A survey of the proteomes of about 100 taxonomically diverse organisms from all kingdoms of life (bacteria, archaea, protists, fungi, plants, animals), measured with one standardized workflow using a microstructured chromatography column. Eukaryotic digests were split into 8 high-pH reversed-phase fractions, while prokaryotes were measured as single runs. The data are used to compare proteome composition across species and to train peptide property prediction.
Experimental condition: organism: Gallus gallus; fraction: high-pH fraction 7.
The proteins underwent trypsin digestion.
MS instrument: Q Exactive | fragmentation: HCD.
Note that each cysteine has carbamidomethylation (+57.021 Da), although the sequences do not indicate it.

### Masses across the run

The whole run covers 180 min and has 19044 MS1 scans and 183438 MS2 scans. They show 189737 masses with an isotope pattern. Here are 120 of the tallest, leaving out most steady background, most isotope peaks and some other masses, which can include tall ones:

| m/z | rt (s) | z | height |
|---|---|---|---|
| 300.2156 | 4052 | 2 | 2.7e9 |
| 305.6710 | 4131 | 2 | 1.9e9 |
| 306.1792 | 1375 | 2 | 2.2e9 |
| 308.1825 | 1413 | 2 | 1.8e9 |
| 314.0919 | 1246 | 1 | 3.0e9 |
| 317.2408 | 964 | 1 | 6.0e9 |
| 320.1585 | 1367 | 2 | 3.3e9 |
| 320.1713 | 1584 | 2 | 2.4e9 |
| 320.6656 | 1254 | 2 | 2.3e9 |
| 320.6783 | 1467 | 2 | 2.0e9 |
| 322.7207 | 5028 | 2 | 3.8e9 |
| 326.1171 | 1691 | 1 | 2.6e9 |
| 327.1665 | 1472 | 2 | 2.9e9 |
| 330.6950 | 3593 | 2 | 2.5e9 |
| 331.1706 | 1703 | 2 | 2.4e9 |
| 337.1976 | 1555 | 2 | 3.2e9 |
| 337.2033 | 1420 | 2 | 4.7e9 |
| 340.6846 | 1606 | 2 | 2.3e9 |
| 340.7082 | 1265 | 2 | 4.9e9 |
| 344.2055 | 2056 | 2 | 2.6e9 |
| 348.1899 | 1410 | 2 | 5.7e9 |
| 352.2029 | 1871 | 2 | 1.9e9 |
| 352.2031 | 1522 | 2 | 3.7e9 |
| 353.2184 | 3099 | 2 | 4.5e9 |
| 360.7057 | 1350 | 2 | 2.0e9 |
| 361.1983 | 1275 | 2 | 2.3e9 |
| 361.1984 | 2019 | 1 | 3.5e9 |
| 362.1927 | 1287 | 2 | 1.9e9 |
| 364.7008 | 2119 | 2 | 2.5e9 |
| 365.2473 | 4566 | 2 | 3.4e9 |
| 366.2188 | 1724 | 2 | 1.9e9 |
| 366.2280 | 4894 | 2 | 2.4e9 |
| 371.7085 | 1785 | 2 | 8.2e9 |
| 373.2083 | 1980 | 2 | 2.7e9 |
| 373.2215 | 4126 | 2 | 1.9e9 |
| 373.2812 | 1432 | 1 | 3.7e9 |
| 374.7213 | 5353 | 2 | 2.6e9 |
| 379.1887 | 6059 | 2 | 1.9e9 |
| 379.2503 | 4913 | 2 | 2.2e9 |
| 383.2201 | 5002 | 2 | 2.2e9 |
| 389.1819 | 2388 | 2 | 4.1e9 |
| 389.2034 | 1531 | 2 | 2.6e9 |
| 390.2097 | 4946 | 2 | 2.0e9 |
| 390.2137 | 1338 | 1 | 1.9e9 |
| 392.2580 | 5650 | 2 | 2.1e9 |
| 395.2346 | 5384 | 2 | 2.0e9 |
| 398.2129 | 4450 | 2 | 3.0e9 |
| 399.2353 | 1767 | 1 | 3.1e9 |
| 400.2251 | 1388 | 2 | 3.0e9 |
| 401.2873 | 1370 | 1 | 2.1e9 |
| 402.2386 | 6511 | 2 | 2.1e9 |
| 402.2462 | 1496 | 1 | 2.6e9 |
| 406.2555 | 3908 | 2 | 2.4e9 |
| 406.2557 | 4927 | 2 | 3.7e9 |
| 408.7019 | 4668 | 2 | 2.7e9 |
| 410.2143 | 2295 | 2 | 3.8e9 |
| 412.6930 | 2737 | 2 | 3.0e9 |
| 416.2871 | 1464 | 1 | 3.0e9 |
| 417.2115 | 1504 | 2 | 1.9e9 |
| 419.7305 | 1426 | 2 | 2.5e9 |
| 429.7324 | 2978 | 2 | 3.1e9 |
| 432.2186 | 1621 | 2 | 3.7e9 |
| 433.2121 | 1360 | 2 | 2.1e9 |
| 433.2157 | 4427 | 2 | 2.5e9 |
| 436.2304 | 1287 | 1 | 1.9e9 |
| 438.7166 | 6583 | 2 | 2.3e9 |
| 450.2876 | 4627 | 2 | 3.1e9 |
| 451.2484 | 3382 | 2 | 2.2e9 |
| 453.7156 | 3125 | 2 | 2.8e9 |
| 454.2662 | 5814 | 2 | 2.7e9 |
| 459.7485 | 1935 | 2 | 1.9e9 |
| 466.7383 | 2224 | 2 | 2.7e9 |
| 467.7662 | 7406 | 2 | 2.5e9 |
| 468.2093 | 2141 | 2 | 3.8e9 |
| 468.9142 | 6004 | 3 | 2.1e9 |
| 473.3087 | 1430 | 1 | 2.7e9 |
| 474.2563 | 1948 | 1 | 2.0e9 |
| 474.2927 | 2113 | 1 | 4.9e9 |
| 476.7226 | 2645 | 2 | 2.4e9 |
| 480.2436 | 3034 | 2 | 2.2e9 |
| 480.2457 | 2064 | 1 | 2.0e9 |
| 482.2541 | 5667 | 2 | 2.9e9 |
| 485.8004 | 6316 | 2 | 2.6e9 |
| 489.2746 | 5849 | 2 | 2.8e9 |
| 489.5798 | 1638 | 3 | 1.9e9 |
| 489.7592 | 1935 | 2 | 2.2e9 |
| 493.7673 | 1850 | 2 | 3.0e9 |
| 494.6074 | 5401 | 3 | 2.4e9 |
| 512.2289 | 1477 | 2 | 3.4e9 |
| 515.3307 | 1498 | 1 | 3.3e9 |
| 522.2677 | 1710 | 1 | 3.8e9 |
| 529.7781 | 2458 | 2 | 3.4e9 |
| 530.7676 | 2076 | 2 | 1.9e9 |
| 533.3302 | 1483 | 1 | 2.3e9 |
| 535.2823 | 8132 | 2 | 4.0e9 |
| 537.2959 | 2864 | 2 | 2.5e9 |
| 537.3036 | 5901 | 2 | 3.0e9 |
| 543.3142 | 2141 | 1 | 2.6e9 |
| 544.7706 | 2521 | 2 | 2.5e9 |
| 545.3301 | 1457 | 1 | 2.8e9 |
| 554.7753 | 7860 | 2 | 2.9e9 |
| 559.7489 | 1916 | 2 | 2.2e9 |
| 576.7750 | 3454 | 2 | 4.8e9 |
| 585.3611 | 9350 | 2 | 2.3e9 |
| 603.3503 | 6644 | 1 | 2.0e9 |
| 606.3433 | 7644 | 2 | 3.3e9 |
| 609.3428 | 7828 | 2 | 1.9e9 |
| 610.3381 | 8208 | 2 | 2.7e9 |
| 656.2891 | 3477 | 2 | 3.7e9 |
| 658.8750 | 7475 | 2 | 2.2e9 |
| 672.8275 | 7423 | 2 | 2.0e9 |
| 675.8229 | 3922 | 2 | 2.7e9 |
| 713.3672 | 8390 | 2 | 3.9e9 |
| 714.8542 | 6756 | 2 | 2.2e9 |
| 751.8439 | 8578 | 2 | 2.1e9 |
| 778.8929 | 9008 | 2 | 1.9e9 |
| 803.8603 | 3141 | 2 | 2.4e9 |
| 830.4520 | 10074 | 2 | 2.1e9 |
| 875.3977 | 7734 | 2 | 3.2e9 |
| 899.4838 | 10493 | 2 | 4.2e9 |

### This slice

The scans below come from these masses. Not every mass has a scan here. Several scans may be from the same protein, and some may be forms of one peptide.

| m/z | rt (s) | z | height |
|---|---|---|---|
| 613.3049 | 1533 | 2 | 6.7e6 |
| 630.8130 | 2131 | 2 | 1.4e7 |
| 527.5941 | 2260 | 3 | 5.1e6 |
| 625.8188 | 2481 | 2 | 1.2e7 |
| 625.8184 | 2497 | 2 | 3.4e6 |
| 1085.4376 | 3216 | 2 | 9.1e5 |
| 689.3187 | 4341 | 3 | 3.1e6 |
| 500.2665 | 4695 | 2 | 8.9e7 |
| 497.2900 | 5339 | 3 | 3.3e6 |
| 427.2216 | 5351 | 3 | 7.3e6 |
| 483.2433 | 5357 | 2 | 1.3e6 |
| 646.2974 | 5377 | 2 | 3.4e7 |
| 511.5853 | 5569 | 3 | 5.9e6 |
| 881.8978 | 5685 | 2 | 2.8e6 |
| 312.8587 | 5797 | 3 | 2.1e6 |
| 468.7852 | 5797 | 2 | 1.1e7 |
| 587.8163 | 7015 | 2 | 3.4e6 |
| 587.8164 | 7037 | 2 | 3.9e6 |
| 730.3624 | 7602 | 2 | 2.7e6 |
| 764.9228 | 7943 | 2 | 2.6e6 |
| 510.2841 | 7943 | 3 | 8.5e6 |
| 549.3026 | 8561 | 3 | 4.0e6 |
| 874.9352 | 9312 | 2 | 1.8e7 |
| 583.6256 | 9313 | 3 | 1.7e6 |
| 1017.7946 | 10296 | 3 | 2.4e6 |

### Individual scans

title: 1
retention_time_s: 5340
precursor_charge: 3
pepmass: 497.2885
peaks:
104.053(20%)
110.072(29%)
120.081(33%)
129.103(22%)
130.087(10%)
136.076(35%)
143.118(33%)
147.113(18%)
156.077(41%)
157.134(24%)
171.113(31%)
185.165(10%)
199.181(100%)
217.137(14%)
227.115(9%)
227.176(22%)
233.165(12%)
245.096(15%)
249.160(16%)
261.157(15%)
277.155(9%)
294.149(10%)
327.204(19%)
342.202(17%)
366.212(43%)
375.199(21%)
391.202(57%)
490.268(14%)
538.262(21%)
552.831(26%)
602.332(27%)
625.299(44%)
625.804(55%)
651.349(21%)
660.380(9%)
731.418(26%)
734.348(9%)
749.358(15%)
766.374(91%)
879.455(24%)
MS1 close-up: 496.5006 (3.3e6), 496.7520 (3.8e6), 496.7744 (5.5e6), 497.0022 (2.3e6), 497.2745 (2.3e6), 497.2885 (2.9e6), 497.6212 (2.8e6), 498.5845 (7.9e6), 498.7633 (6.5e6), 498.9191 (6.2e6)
What it could be: unassigned

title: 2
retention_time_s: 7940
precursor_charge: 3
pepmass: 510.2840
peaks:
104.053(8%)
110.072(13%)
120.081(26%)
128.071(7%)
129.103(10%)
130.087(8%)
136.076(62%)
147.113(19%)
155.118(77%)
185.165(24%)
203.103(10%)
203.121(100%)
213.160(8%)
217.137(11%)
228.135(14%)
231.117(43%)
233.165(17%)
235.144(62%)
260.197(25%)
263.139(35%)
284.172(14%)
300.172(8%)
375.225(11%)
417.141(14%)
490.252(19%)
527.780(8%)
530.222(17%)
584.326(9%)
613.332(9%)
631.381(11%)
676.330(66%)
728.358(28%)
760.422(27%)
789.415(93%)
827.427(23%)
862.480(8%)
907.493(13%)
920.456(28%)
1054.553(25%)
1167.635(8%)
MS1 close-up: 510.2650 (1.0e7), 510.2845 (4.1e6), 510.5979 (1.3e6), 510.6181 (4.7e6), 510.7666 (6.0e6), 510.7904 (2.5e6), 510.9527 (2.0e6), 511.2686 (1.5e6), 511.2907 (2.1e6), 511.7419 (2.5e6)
What it could be:
* VYVLGGLVDESIHK | 0.99
Fragment matches:
y1	147.113
y2	284.172
y5	613.332
y6	728.358
y7	827.427
y10	1054.553
y10^2	527.780
y11	1167.635
y11^2	584.326
b2	263.139
y1-H2O	129.103
y1-NH3	130.087
a2	235.144
internal-LGG	228.135
H immonium	110.072
Y immonium	136.076

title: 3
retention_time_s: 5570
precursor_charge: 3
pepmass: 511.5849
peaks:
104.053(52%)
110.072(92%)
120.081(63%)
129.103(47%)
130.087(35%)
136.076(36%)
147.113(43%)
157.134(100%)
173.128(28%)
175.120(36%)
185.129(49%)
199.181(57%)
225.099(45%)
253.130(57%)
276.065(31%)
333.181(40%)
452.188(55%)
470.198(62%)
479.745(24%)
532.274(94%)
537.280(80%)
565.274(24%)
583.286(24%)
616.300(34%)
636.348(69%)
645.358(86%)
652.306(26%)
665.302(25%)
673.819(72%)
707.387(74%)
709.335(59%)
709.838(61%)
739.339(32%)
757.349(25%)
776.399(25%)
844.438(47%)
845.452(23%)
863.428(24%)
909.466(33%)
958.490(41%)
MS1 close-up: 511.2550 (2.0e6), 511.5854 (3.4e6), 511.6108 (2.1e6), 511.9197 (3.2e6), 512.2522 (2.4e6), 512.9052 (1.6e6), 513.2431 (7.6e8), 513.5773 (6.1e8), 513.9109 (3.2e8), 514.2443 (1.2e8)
What it could be:
* HSASSISSMLAQADK | 0.99
Fragment matches:
y1	147.113
y3	333.181
y5	532.274
y6	645.358
y7	776.399
y8	863.428
b2	225.099
b5	470.198
b6	583.286
b8	757.349
y1-H2O	129.103
y1-NH3	130.087
b5-H2O	452.188
b6-H2O	565.274
b7-H2O	652.306
b8-H2O	739.339
internal-LA-CO	157.134
internal-LA	185.129
M immonium	104.053
H immonium	110.072

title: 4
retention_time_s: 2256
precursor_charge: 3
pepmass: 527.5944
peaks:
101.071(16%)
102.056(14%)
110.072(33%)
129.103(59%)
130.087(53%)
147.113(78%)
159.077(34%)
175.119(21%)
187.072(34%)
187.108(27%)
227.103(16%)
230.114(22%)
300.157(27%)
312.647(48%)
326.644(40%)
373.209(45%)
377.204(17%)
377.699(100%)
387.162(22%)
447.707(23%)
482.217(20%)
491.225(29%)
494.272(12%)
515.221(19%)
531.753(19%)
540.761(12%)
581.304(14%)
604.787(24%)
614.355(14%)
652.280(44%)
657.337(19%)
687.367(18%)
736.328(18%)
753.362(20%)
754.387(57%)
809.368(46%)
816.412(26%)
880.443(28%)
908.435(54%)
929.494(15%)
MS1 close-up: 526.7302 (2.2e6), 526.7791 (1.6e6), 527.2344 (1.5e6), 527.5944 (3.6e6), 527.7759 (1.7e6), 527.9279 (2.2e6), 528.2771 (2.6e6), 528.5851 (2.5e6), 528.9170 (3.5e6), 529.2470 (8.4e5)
What it could be:
* DRDQHLESVQPEK | 0.99
Fragment matches:
y1	147.113
y3	373.209
y3^2	187.108
y6	687.367
y7	816.412
y8	929.494
b3	387.162
b4	515.221
b5	652.280
b5^2	326.644
b7^2	447.707
b8^2	491.225
b9^2	540.761
b10^2	604.787
y1-H2O	129.103
y1-NH3	130.087
b8-H2O^2	482.217
b9-H2O^2	531.753
internal-PE	227.103
Q immonium	101.071
E immonium	102.056
H immonium	110.072

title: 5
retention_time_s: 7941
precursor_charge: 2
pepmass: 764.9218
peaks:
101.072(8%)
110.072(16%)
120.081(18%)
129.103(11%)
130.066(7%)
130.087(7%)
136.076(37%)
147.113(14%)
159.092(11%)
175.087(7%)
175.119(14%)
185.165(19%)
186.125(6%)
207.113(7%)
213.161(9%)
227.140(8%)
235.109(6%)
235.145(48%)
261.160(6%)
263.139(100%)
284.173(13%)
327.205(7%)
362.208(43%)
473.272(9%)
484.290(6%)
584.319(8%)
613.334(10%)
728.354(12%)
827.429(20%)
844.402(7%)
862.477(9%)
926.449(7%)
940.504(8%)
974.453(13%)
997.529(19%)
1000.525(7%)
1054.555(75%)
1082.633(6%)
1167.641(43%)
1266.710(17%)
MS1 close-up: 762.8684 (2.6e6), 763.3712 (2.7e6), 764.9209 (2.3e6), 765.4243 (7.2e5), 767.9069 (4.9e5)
Same neutral mass as scan 2, in a different charge state and at about the same time. The peaks in common include that scan's y1, y2, y5, y6, y7, y10, y11 and y11^2.
What it could be:
* VYVLGGLVDESIHK | 0.99
Fragment matches:
y1	147.113
y2	284.173
y4	484.290
y5	613.334
y6	728.354
y7	827.429
y8	940.504
y9	997.529
y10	1054.555
y11	1167.641
y11^2	584.319
y12	1266.710
b2	263.139
b3	362.208
y1-H2O	129.103
y1-NH3	130.087
a2	235.145
internal-VL-CO	185.165
internal-VL	213.161
internal-VLGG	327.205
H immonium	110.072
Y immonium	136.076

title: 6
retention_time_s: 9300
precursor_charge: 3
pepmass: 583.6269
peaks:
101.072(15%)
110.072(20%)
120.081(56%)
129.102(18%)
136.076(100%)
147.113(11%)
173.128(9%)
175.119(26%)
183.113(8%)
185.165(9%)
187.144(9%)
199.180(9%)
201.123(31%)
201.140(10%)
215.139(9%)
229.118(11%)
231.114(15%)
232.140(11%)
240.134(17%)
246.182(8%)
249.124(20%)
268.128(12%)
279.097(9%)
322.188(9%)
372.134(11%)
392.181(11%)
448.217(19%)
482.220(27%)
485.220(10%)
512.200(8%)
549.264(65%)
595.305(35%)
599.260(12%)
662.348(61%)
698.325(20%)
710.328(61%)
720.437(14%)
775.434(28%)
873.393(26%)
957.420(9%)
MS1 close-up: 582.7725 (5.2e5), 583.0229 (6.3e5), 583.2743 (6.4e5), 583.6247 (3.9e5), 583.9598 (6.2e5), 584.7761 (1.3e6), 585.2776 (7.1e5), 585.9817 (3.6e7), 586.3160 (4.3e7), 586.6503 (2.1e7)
What it could be:
* EFPCNINVLITSEGR | 0.90
Fragment matches:
y1	175.119
y2	232.140
y4	448.217
y5	549.264
y6	662.348
y7	775.434
b8-NH3	957.420
a2	249.124
internal-PCN	372.134
internal-PCNI	485.220
internal-PCNIN	599.260
F immonium	120.081

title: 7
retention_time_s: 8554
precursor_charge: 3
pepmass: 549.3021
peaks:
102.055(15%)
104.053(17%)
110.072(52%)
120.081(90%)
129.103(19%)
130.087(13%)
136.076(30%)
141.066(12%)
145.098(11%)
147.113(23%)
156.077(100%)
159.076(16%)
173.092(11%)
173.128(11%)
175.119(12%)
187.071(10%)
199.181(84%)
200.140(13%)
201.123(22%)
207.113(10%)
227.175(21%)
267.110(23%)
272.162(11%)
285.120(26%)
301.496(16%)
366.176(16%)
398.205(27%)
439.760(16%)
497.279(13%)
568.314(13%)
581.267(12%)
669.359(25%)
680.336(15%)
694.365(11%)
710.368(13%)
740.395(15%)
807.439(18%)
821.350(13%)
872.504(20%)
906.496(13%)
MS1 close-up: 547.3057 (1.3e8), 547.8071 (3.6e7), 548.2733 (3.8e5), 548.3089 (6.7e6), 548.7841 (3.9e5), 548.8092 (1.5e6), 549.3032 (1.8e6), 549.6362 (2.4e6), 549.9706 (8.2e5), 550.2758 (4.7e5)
What it could be:
* LIDLHTNVATAVLEH | 0.99
Fragment matches:
y1	156.077
y2	285.120
y3	398.205
y4	497.279
y5	568.314
y6	669.359
y7	740.395
y13^2	710.368
b2	227.175
b7	807.439
y2-H2O	267.110
a2	199.181
internal-AT-CO	145.098
internal-AT	173.092
internal-VAT	272.162
internal-DLH	366.176
E immonium	102.055
H immonium	110.072

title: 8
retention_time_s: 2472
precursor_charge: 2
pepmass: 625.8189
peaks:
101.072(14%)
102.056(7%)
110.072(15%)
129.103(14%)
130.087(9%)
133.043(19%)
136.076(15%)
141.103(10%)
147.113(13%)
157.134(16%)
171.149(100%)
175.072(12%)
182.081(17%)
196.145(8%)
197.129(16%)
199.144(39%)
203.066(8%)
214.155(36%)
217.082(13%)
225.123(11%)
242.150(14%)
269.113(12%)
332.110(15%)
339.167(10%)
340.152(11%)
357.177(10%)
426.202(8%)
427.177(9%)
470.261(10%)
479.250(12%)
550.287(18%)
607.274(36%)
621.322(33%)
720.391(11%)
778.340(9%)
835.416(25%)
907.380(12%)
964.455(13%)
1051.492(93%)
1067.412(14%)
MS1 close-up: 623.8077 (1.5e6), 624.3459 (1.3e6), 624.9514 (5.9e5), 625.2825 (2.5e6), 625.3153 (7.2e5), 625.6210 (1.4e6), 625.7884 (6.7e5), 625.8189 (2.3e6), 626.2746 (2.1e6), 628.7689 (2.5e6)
What it could be:
* VVSEDVAASSSAK selected as M+1 | 0.99
Fragment matches:
y1	147.113
y5	479.250
y6	550.287
y7	621.322
y8	720.391
y9	835.416
y10	964.455
y11	1051.492
b2	199.144
y1-H2O	129.103
y1-NH3	130.087
a2	171.149
internal-SS	175.072
internal-SE	217.082
internal-VAA	242.150
internal-SED	332.110
internal-DVAA	357.177
E immonium	102.056

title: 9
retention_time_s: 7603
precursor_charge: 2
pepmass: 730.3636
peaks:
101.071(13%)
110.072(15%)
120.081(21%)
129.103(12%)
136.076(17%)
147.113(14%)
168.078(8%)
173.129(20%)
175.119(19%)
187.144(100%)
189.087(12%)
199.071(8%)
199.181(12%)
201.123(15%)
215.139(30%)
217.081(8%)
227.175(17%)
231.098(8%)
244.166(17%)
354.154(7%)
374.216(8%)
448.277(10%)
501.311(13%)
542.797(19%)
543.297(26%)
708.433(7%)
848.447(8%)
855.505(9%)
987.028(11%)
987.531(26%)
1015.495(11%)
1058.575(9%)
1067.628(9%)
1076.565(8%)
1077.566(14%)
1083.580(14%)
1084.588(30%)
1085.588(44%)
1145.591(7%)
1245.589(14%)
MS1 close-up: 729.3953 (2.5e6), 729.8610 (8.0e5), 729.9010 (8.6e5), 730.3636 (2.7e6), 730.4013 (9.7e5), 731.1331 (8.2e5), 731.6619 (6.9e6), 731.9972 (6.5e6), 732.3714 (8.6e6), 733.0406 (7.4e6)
What it could be:
* TITEYTCSFLPK | 0.30
* TLTEYTCSFIPK | 0.30
The I/L forms fit the peaks equally well.
Fragment matches (top candidate):
y1	147.113
y2	244.166
y8	1015.495
y10	1245.589
b2	215.139
y1-H2O	129.103
a2	187.144
F immonium	120.081
Y immonium	136.076

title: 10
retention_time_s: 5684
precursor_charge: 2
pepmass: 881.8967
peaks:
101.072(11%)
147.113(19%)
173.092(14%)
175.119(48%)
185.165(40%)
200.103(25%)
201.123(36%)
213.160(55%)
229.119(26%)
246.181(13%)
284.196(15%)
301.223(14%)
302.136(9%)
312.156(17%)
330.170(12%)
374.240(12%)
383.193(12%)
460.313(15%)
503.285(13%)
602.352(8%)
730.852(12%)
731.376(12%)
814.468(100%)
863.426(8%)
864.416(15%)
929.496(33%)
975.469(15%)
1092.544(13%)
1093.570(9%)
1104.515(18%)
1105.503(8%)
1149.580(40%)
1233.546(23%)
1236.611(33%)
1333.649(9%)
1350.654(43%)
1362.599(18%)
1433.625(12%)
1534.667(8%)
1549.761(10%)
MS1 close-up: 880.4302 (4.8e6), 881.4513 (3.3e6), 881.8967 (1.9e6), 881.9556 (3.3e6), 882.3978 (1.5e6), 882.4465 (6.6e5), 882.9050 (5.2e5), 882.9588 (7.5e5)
What it could be:
* DITAEEEDEEVENLK | 0.99
Fragment matches:
y1	147.113
y3	374.240
y4	503.285
y5	602.352
y8	975.469
y9	1104.515
y10	1233.546
y11	1362.599
y12	1433.625
y13	1534.667
b2	229.119
b3	330.170
b3-H2O	312.156
b4-H2O	383.193
a2	201.123
internal-TAE	302.136
Probably mixed in: VLAQNSGYDPQETLVK (2+, m/z 881.45): b2 213.160, y2 246.181, b3 284.196, y4 460.313, y7 814.468, y8 929.496, y10 1149.580, y11 1236.611, y12 1350.654, y14 1549.761

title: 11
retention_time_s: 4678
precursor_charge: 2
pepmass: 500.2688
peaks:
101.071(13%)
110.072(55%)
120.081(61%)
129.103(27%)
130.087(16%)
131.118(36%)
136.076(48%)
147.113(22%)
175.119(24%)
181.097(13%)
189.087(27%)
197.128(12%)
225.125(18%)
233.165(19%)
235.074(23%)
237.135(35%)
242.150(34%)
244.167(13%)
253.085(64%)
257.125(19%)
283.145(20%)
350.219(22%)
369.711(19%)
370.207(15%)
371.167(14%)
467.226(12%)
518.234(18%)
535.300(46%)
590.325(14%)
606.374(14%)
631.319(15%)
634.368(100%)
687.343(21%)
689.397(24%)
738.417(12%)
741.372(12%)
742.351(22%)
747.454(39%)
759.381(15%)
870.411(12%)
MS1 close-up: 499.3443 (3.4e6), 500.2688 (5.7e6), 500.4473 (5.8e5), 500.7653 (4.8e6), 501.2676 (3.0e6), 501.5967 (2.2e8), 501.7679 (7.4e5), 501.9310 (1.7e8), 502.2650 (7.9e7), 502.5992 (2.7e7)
What it could be:
* VHIGQVIM(+15.99)S | 0.75
* VHLGQVIM(+15.99)S | 0.25
The I/L forms fit the peaks equally well.
Fragment matches (top candidate):
y2	253.085
b2	237.135
b3	350.219
b5	535.300
b6	634.368
b7	747.454
y2-CH4SO	189.087
y2-H2O	235.074
a6	606.374
Q immonium	101.071
H immonium	110.072

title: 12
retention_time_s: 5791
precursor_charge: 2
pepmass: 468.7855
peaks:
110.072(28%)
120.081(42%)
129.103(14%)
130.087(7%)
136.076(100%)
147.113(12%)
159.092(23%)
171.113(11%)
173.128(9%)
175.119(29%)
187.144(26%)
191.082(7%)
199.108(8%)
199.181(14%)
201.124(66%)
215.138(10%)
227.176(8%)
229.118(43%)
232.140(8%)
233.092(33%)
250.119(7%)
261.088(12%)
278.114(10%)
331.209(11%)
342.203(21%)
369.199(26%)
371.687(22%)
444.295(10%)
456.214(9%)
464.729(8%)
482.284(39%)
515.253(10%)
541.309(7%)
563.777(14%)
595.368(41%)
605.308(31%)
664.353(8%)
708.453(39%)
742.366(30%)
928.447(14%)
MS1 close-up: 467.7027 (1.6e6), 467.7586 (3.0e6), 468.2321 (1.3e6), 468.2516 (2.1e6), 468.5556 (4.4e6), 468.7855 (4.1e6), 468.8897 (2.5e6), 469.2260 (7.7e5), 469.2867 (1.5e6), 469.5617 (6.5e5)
What it could be:
* DILLIGHR | 0.85
Fragment matches:
y1	175.119
y3	369.199
y4	482.284
y5	595.368
y6	708.453
b2	229.118
b3	342.203
a2	201.124
H immonium	110.072

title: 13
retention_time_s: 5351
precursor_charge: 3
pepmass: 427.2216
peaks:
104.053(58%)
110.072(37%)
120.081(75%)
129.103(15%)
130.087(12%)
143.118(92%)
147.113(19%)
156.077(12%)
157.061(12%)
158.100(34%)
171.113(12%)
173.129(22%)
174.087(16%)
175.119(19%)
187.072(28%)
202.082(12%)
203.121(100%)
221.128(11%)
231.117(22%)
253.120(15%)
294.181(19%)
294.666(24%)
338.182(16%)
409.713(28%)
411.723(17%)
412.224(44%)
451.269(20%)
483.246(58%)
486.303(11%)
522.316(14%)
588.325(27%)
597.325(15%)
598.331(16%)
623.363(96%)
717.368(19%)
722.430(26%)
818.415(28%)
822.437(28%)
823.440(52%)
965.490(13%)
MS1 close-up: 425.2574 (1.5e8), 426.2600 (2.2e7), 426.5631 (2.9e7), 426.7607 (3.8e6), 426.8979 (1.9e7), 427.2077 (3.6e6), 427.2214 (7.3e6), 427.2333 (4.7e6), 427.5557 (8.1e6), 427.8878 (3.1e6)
What it could be:
* NSIFTEHIYR | 0.90
Fragment matches:
y1	175.119
y2	338.182
y3	451.269
y4	588.325
y4^2	294.666
y5	717.368
y6	818.415
y6^2	409.713
y7	965.490
y7^2	483.246
b2	202.082
a2	174.087
H immonium	110.072
F immonium	120.081

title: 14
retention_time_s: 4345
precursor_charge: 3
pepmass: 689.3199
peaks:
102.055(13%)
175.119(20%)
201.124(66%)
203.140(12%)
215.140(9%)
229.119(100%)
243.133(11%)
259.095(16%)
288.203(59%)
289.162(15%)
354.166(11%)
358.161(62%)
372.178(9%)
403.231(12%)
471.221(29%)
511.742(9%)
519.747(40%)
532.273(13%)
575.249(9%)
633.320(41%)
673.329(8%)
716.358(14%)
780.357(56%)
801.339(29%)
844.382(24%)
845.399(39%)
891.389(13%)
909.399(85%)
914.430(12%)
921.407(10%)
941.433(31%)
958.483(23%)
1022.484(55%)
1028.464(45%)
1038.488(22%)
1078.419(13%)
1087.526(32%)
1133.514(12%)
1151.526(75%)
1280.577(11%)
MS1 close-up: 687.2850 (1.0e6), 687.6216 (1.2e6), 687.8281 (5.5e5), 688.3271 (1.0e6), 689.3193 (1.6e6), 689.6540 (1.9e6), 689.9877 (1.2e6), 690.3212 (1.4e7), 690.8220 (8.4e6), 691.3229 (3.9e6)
What it could be:
* SREDSPELNPPPDVEDNR | 0.90
Fragment matches:
y1	175.119
y2	289.162
y7	844.382
y8	941.433
y8^2	471.221
y9	1038.488
y9^2	519.747
b5	575.249
b7	801.339
b8	914.430
b9	1028.464
E immonium	102.055
Probably mixed in: VEELEM(+15.99)TEDIR (2+, m/z 690.32): b2 229.119, y2 288.203, b3 358.161, y3 403.231, y4 532.273, y5 633.320, y6 780.357, y7 909.399, y8 1022.484, y9 1151.526, y10 1280.577

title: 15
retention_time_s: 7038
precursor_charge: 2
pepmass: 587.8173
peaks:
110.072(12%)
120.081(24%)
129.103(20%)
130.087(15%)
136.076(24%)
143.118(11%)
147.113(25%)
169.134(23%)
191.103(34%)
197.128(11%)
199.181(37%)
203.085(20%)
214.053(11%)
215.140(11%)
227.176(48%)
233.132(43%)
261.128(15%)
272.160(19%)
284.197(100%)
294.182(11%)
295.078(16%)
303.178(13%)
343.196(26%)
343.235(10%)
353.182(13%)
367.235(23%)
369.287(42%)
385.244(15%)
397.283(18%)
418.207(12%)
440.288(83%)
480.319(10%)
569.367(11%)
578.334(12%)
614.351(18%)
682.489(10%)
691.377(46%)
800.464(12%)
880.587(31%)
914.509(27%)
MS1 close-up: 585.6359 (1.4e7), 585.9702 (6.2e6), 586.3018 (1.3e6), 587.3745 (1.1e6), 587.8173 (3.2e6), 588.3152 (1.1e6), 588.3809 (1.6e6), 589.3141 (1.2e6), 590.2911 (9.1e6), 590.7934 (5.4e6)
What it could be:
* M(+15.99)LNFNVPPVK | 0.99
Fragment matches:
y1	147.113
y3	343.235
y4	440.288
y7	800.464
y8	914.509
b2	261.128
y1-H2O	129.103
y1-NH3	130.087
b2-CH4SO	197.128
a2	233.132
internal-VPP	294.182
F immonium	120.081

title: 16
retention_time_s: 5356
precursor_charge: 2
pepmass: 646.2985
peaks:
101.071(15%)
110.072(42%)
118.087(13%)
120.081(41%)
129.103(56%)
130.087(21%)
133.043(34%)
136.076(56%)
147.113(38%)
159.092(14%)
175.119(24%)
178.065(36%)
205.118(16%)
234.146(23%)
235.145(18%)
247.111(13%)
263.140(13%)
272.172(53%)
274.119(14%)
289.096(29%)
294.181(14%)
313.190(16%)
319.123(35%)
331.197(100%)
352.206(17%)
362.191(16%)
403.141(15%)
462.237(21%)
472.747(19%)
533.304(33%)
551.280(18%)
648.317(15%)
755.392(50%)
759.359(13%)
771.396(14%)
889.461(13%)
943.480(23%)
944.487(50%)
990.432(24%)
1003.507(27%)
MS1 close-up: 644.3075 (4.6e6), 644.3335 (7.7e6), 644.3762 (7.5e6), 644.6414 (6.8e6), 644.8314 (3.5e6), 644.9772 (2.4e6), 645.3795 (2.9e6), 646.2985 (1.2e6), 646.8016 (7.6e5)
What it could be:
* CQNLQWMPSK | 0.99
Fragment matches:
y1	147.113
y2	234.146
y3	331.197
y4	462.237
y5	648.317
y7	889.461
y8	1003.507
b2	289.096
b3	403.141
y1-H2O	129.103
y1-NH3	130.087
y3-H2O	313.190
y6-NH3	759.359
a1	133.043
Q immonium	101.071
W immonium	159.092

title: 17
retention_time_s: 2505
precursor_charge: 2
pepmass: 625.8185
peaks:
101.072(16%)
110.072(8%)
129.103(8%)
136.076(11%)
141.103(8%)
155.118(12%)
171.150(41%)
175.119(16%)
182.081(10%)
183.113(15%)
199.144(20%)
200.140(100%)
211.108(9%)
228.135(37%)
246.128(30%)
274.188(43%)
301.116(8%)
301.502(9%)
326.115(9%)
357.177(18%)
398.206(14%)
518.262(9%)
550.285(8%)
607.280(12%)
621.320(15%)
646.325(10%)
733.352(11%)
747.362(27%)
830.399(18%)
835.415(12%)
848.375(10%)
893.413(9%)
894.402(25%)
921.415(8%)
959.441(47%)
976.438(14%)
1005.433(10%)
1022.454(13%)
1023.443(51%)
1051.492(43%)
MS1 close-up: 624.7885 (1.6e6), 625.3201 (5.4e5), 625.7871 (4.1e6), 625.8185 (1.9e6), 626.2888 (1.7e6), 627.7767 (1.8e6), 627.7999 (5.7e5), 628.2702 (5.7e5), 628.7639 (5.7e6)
What it could be:
* VVSEDVAASSSAK selected as M+1 | 0.85
Fragment matches:
y6	550.285
y7	621.320
y9	835.415
y11	1051.492
b2	199.144
y1-H2O	129.103
y2-H2O	200.140
a2	171.150

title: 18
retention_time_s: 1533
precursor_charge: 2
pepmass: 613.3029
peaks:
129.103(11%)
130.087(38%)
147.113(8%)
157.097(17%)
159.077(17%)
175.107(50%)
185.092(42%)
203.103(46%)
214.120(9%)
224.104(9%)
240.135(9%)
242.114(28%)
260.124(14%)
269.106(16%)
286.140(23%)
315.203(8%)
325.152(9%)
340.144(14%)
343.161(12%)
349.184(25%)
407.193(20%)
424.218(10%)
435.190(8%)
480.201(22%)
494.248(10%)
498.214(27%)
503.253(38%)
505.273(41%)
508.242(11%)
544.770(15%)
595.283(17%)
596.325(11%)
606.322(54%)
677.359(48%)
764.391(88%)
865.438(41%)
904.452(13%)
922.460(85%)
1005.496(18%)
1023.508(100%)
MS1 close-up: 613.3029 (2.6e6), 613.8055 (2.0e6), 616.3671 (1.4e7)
What it could be:
* TTTGTSATGVSSR | 0.99
Fragment matches:
y3	349.184
y5	505.273
y6	606.322
y7	677.359
y8	764.391
y9	865.438
y10	922.460
y11	1023.508
b2	203.103
y9-H2O^2	424.218
y10-H2O	904.452
y11-H2O	1005.496
y11-H2O^2	503.253
b2-H2O	185.092
b3-H2O	286.140
b4-H2O	343.161
a2	175.107
internal-GV-CO	129.103
internal-GV	157.097
internal-TG	159.077
internal-TTG-H2O	242.114
internal-TTG	260.124

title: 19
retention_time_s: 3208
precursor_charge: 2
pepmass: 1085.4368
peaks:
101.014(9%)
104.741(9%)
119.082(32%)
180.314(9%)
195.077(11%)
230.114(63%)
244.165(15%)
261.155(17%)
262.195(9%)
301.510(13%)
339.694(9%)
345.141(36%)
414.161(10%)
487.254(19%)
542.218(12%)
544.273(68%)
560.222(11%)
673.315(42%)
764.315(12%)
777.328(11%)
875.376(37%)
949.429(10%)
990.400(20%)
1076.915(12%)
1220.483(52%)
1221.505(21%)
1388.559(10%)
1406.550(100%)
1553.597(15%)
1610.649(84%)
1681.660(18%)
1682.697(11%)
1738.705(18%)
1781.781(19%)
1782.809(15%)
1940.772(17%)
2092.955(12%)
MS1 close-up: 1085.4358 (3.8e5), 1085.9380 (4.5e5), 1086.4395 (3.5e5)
What it could be:
* TQDSGAGFGETEDSDEGPENK | 0.99
Fragment matches:
y2	261.155
y4	487.254
y5	544.273
y6	673.315
y8	875.376
y9	990.400
y11	1220.483
y13	1406.550
y14	1553.597
y14^2	777.328
y15	1610.649
y16	1681.660
y17	1738.705
y19	1940.772
b2	230.114
b3	345.141
b6	560.222
b8	764.315
y13-H2O	1388.559
b4-H2O	414.161
b6-H2O	542.218
p-NH3^2	1076.915

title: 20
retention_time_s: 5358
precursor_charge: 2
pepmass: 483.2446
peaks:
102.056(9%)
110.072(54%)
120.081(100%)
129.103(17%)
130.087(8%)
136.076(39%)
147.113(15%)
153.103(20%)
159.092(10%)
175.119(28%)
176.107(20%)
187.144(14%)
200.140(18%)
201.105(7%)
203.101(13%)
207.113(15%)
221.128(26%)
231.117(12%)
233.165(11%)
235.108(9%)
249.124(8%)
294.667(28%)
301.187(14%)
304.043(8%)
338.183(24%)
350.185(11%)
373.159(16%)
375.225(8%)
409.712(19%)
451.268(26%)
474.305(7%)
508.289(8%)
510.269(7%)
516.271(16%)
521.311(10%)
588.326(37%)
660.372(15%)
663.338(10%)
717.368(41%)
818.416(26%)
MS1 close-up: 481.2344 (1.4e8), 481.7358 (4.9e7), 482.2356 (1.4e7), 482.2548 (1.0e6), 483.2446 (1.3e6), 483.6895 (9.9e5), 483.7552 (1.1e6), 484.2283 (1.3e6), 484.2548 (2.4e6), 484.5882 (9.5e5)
Compared with scan 13, this peptide measures about 314.17 Da lighter. Shared peaks include scan 13's y1, y2, y3, y4, y4^2, y5, y6 and y6^2.
What it could be:
* FTEHIYR | 0.85
* FTEHLYR | 0.10
The I/L forms fit the peaks equally well.
Fragment matches (top candidate):
y1	175.119
y2	338.183
y3	451.268
y4	588.326
y4^2	294.667
y5	717.368
y6	818.416
y6^2	409.712
b2	249.124
y5-H2O^2	350.185
a2	221.128
E immonium	102.056
H immonium	110.072
F immonium	120.081
Y immonium	136.076

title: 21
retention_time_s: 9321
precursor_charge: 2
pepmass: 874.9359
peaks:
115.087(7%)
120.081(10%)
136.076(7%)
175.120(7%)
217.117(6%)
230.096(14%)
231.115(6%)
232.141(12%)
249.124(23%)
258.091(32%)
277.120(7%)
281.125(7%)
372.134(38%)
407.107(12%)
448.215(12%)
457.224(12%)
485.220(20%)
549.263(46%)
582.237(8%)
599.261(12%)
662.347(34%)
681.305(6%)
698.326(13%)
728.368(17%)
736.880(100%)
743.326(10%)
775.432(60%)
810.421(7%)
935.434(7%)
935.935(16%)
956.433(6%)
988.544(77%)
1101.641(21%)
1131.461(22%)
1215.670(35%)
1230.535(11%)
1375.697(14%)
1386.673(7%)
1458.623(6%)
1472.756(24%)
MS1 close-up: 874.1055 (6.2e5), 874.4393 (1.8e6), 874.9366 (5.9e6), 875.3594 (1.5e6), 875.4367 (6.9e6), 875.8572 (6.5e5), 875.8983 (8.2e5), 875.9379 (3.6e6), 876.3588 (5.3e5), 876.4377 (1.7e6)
Same neutral mass as scan 6, at another charge and at about the same time. Shared peaks include that scan's y1, y2, y4, y5, y6 and y7.
What it could be:
* EFPCNINVLITSEGR | 0.99
Fragment matches:
y1	175.120
y2	232.141
y4	448.215
y5	549.263
y6	662.347
y7	775.432
y9	988.544
y11	1215.670
y12	1375.697
y13	1472.756
y13^2	736.880
y14^2	810.421
b2	277.120
y13-NH3^2	728.368
b6-H2O	743.326
b8-H2O	956.433
a2	249.124
internal-PC-CO	230.096
internal-PC	258.091
internal-PCN	372.134
internal-PCNI	485.220
internal-PCNIN	599.261
internal-PCNINV	698.326
F immonium	120.081

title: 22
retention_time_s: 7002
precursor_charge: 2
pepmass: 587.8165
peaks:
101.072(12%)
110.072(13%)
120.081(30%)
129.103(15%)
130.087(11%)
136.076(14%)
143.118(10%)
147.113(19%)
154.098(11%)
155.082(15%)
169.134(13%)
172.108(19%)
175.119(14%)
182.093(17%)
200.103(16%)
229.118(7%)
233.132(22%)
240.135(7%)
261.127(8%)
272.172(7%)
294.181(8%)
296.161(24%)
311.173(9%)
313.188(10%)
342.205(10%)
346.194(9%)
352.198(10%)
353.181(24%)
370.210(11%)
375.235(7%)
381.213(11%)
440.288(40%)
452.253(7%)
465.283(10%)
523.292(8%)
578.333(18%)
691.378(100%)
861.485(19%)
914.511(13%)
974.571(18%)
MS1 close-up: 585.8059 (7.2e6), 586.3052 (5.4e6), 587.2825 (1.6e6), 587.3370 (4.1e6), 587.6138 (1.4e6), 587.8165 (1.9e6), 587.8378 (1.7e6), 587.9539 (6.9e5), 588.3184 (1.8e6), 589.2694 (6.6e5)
The same precursor as scan 15. Shared peaks include that scan's b2, y1, y4 and y8.
What it could be:
* M(+15.99)LNFNVPPVK | 0.90
Fragment matches:
y1	147.113
y4	440.288
y8	914.511
b2	261.127
y1-H2O	129.103
y1-NH3	130.087
b3-CH4SO	311.173
a2	233.132
F immonium	120.081
Probably mixed in: QALGIPAAASFK (2+, m/z 587.34): b2 200.103, y2 294.181, b3 313.188, b4 370.210, y3 381.213, y4 452.253, y7 691.378, y9 861.485, y10 974.571

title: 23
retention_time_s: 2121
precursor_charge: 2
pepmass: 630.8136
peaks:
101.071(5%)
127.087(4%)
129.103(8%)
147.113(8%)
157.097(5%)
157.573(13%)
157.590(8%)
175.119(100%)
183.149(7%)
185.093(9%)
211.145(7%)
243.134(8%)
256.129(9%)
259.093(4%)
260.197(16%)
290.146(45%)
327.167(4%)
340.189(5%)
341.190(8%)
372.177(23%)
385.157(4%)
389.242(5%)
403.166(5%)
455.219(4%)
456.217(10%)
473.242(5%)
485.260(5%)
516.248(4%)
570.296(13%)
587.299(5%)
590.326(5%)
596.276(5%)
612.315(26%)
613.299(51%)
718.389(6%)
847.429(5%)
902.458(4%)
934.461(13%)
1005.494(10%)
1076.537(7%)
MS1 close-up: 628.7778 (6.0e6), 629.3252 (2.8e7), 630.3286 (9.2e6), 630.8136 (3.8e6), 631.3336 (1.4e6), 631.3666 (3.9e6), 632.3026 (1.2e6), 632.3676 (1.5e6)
What it could be:
* SPAASEQAVSASR | 0.99
Fragment matches:
y1	175.119
y6	590.326
y7	718.389
y8	847.429
y9	934.461
y10	1005.494
y11	1076.537
y12^2	587.299
b2	185.093
b3	256.129
b4	327.167
a2	157.097
Q immonium	101.071

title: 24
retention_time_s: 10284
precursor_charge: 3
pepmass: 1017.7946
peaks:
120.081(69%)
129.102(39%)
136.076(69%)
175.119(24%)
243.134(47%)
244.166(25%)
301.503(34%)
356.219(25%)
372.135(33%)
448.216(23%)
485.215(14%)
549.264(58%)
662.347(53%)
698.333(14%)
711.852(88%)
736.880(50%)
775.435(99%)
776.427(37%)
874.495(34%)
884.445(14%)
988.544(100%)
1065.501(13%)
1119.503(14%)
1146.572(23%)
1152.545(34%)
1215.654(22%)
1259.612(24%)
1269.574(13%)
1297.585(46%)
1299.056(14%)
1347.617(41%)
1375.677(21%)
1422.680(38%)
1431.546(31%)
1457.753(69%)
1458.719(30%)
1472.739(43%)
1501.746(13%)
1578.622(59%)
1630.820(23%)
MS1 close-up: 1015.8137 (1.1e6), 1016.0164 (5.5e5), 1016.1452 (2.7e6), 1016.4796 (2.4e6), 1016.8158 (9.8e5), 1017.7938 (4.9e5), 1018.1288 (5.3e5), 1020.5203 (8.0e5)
What it could be:
* VDYDFSYHQM(+15.99)EFPCNINVLITSEGR selected as M+1 | 0.90
Fragment matches:
y1	175.119
y4	448.216
y5	549.264
y6	662.347
y7	775.435
y8	874.495
y9	988.544
y11	1215.654
y12	1375.677
y13	1472.739
y13^2	736.880
b11	1431.546
b12	1578.622
internal-PCN	372.135
internal-PCNI	485.215
internal-PCNINV	698.333
F immonium	120.081
Y immonium	136.076

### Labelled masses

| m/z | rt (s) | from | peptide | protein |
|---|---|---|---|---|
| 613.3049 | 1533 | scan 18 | TTTGTSATGVSSR | KMT2A |
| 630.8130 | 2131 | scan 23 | SPAASEQAVSASR | KMT2A |
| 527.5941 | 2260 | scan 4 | DRDQHLESVQPEK | KMT2A |
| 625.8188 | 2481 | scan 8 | VVSEDVAASSSAK selected as M+1 | KMT2A |
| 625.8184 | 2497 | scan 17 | VVSEDVAASSSAK selected as M+1 | KMT2A |
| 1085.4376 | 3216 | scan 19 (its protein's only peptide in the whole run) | TQDSGAGFGETEDSDEGPENK | LD (rests on one peptide) |
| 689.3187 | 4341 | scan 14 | SREDSPELNPPPDVEDNR | KMT2A |
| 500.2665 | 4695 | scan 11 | VHIGQVIM(+15.99)S (I or L uncertain) | RPL10L (or a close relative) |
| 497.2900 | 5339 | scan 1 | no label | - |
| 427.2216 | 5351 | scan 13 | NSIFTEHIYR | MCMBP |
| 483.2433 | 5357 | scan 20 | FTEHIYR | MCMBP |
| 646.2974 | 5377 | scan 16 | CQNLQWMPSK | KMT2A |
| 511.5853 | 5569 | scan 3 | HSASSISSMLAQADK | KMT2A |
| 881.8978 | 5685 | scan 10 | DITAEEEDEEVENLK | PANK2 |
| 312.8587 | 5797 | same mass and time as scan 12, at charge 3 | DILLIGHR | PITPNC1 |
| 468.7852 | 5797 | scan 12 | DILLIGHR | PITPNC1 |
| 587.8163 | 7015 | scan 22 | M(+15.99)LNFNVPPVK | SCFD1 |
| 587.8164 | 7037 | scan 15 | M(+15.99)LNFNVPPVK | SCFD1 |
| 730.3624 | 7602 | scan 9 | TITEYTCSFLPK (only a guess) | PITPNC1 (or a close relative), if the peptide is right |
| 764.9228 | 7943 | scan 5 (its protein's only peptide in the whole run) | VYVLGGLVDESIHK | TRMT10B (rests on one peptide) |
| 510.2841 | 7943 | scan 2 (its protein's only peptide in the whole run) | VYVLGGLVDESIHK | TRMT10B (rests on one peptide) |
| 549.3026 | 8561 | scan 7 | LIDLHTNVATAVLEH | SCFD1 |
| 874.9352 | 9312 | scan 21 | EFPCNINVLITSEGR | MCMBP |
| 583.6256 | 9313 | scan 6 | EFPCNINVLITSEGR | MCMBP |
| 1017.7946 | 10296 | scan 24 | VDYDFSYHQM(+15.99)EFPCNINVLITSEGR selected as M+1 | MCMBP |

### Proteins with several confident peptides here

- Scans 3, 4, 8, 14, 16, 17, 18 and 23: 7 peptides of Histone-lysine N-methyltransferase (KMT2A, A0A8V0ZWT3). These scans cover residues 520-532, 715-727, 799-813, 992-1001, 1649-1666, 2173-2185 and 2206-2218 of its 3785 residues.
- Scans 6, 13, 20, 21 and 24: 4 peptides of Mini-chromosome maintenance complex-binding protein (MCMBP, Q5ZJV4). These scans cover residues 390-399 and 479-503 of its 633 residues.
- Scans 7, 15 and 22: 2 peptides of Sec1 family domain-containing protein 1 (SCFD1, A0A8V0XM02). These scans cover residues 16-25 and 388-402 of its 632 residues.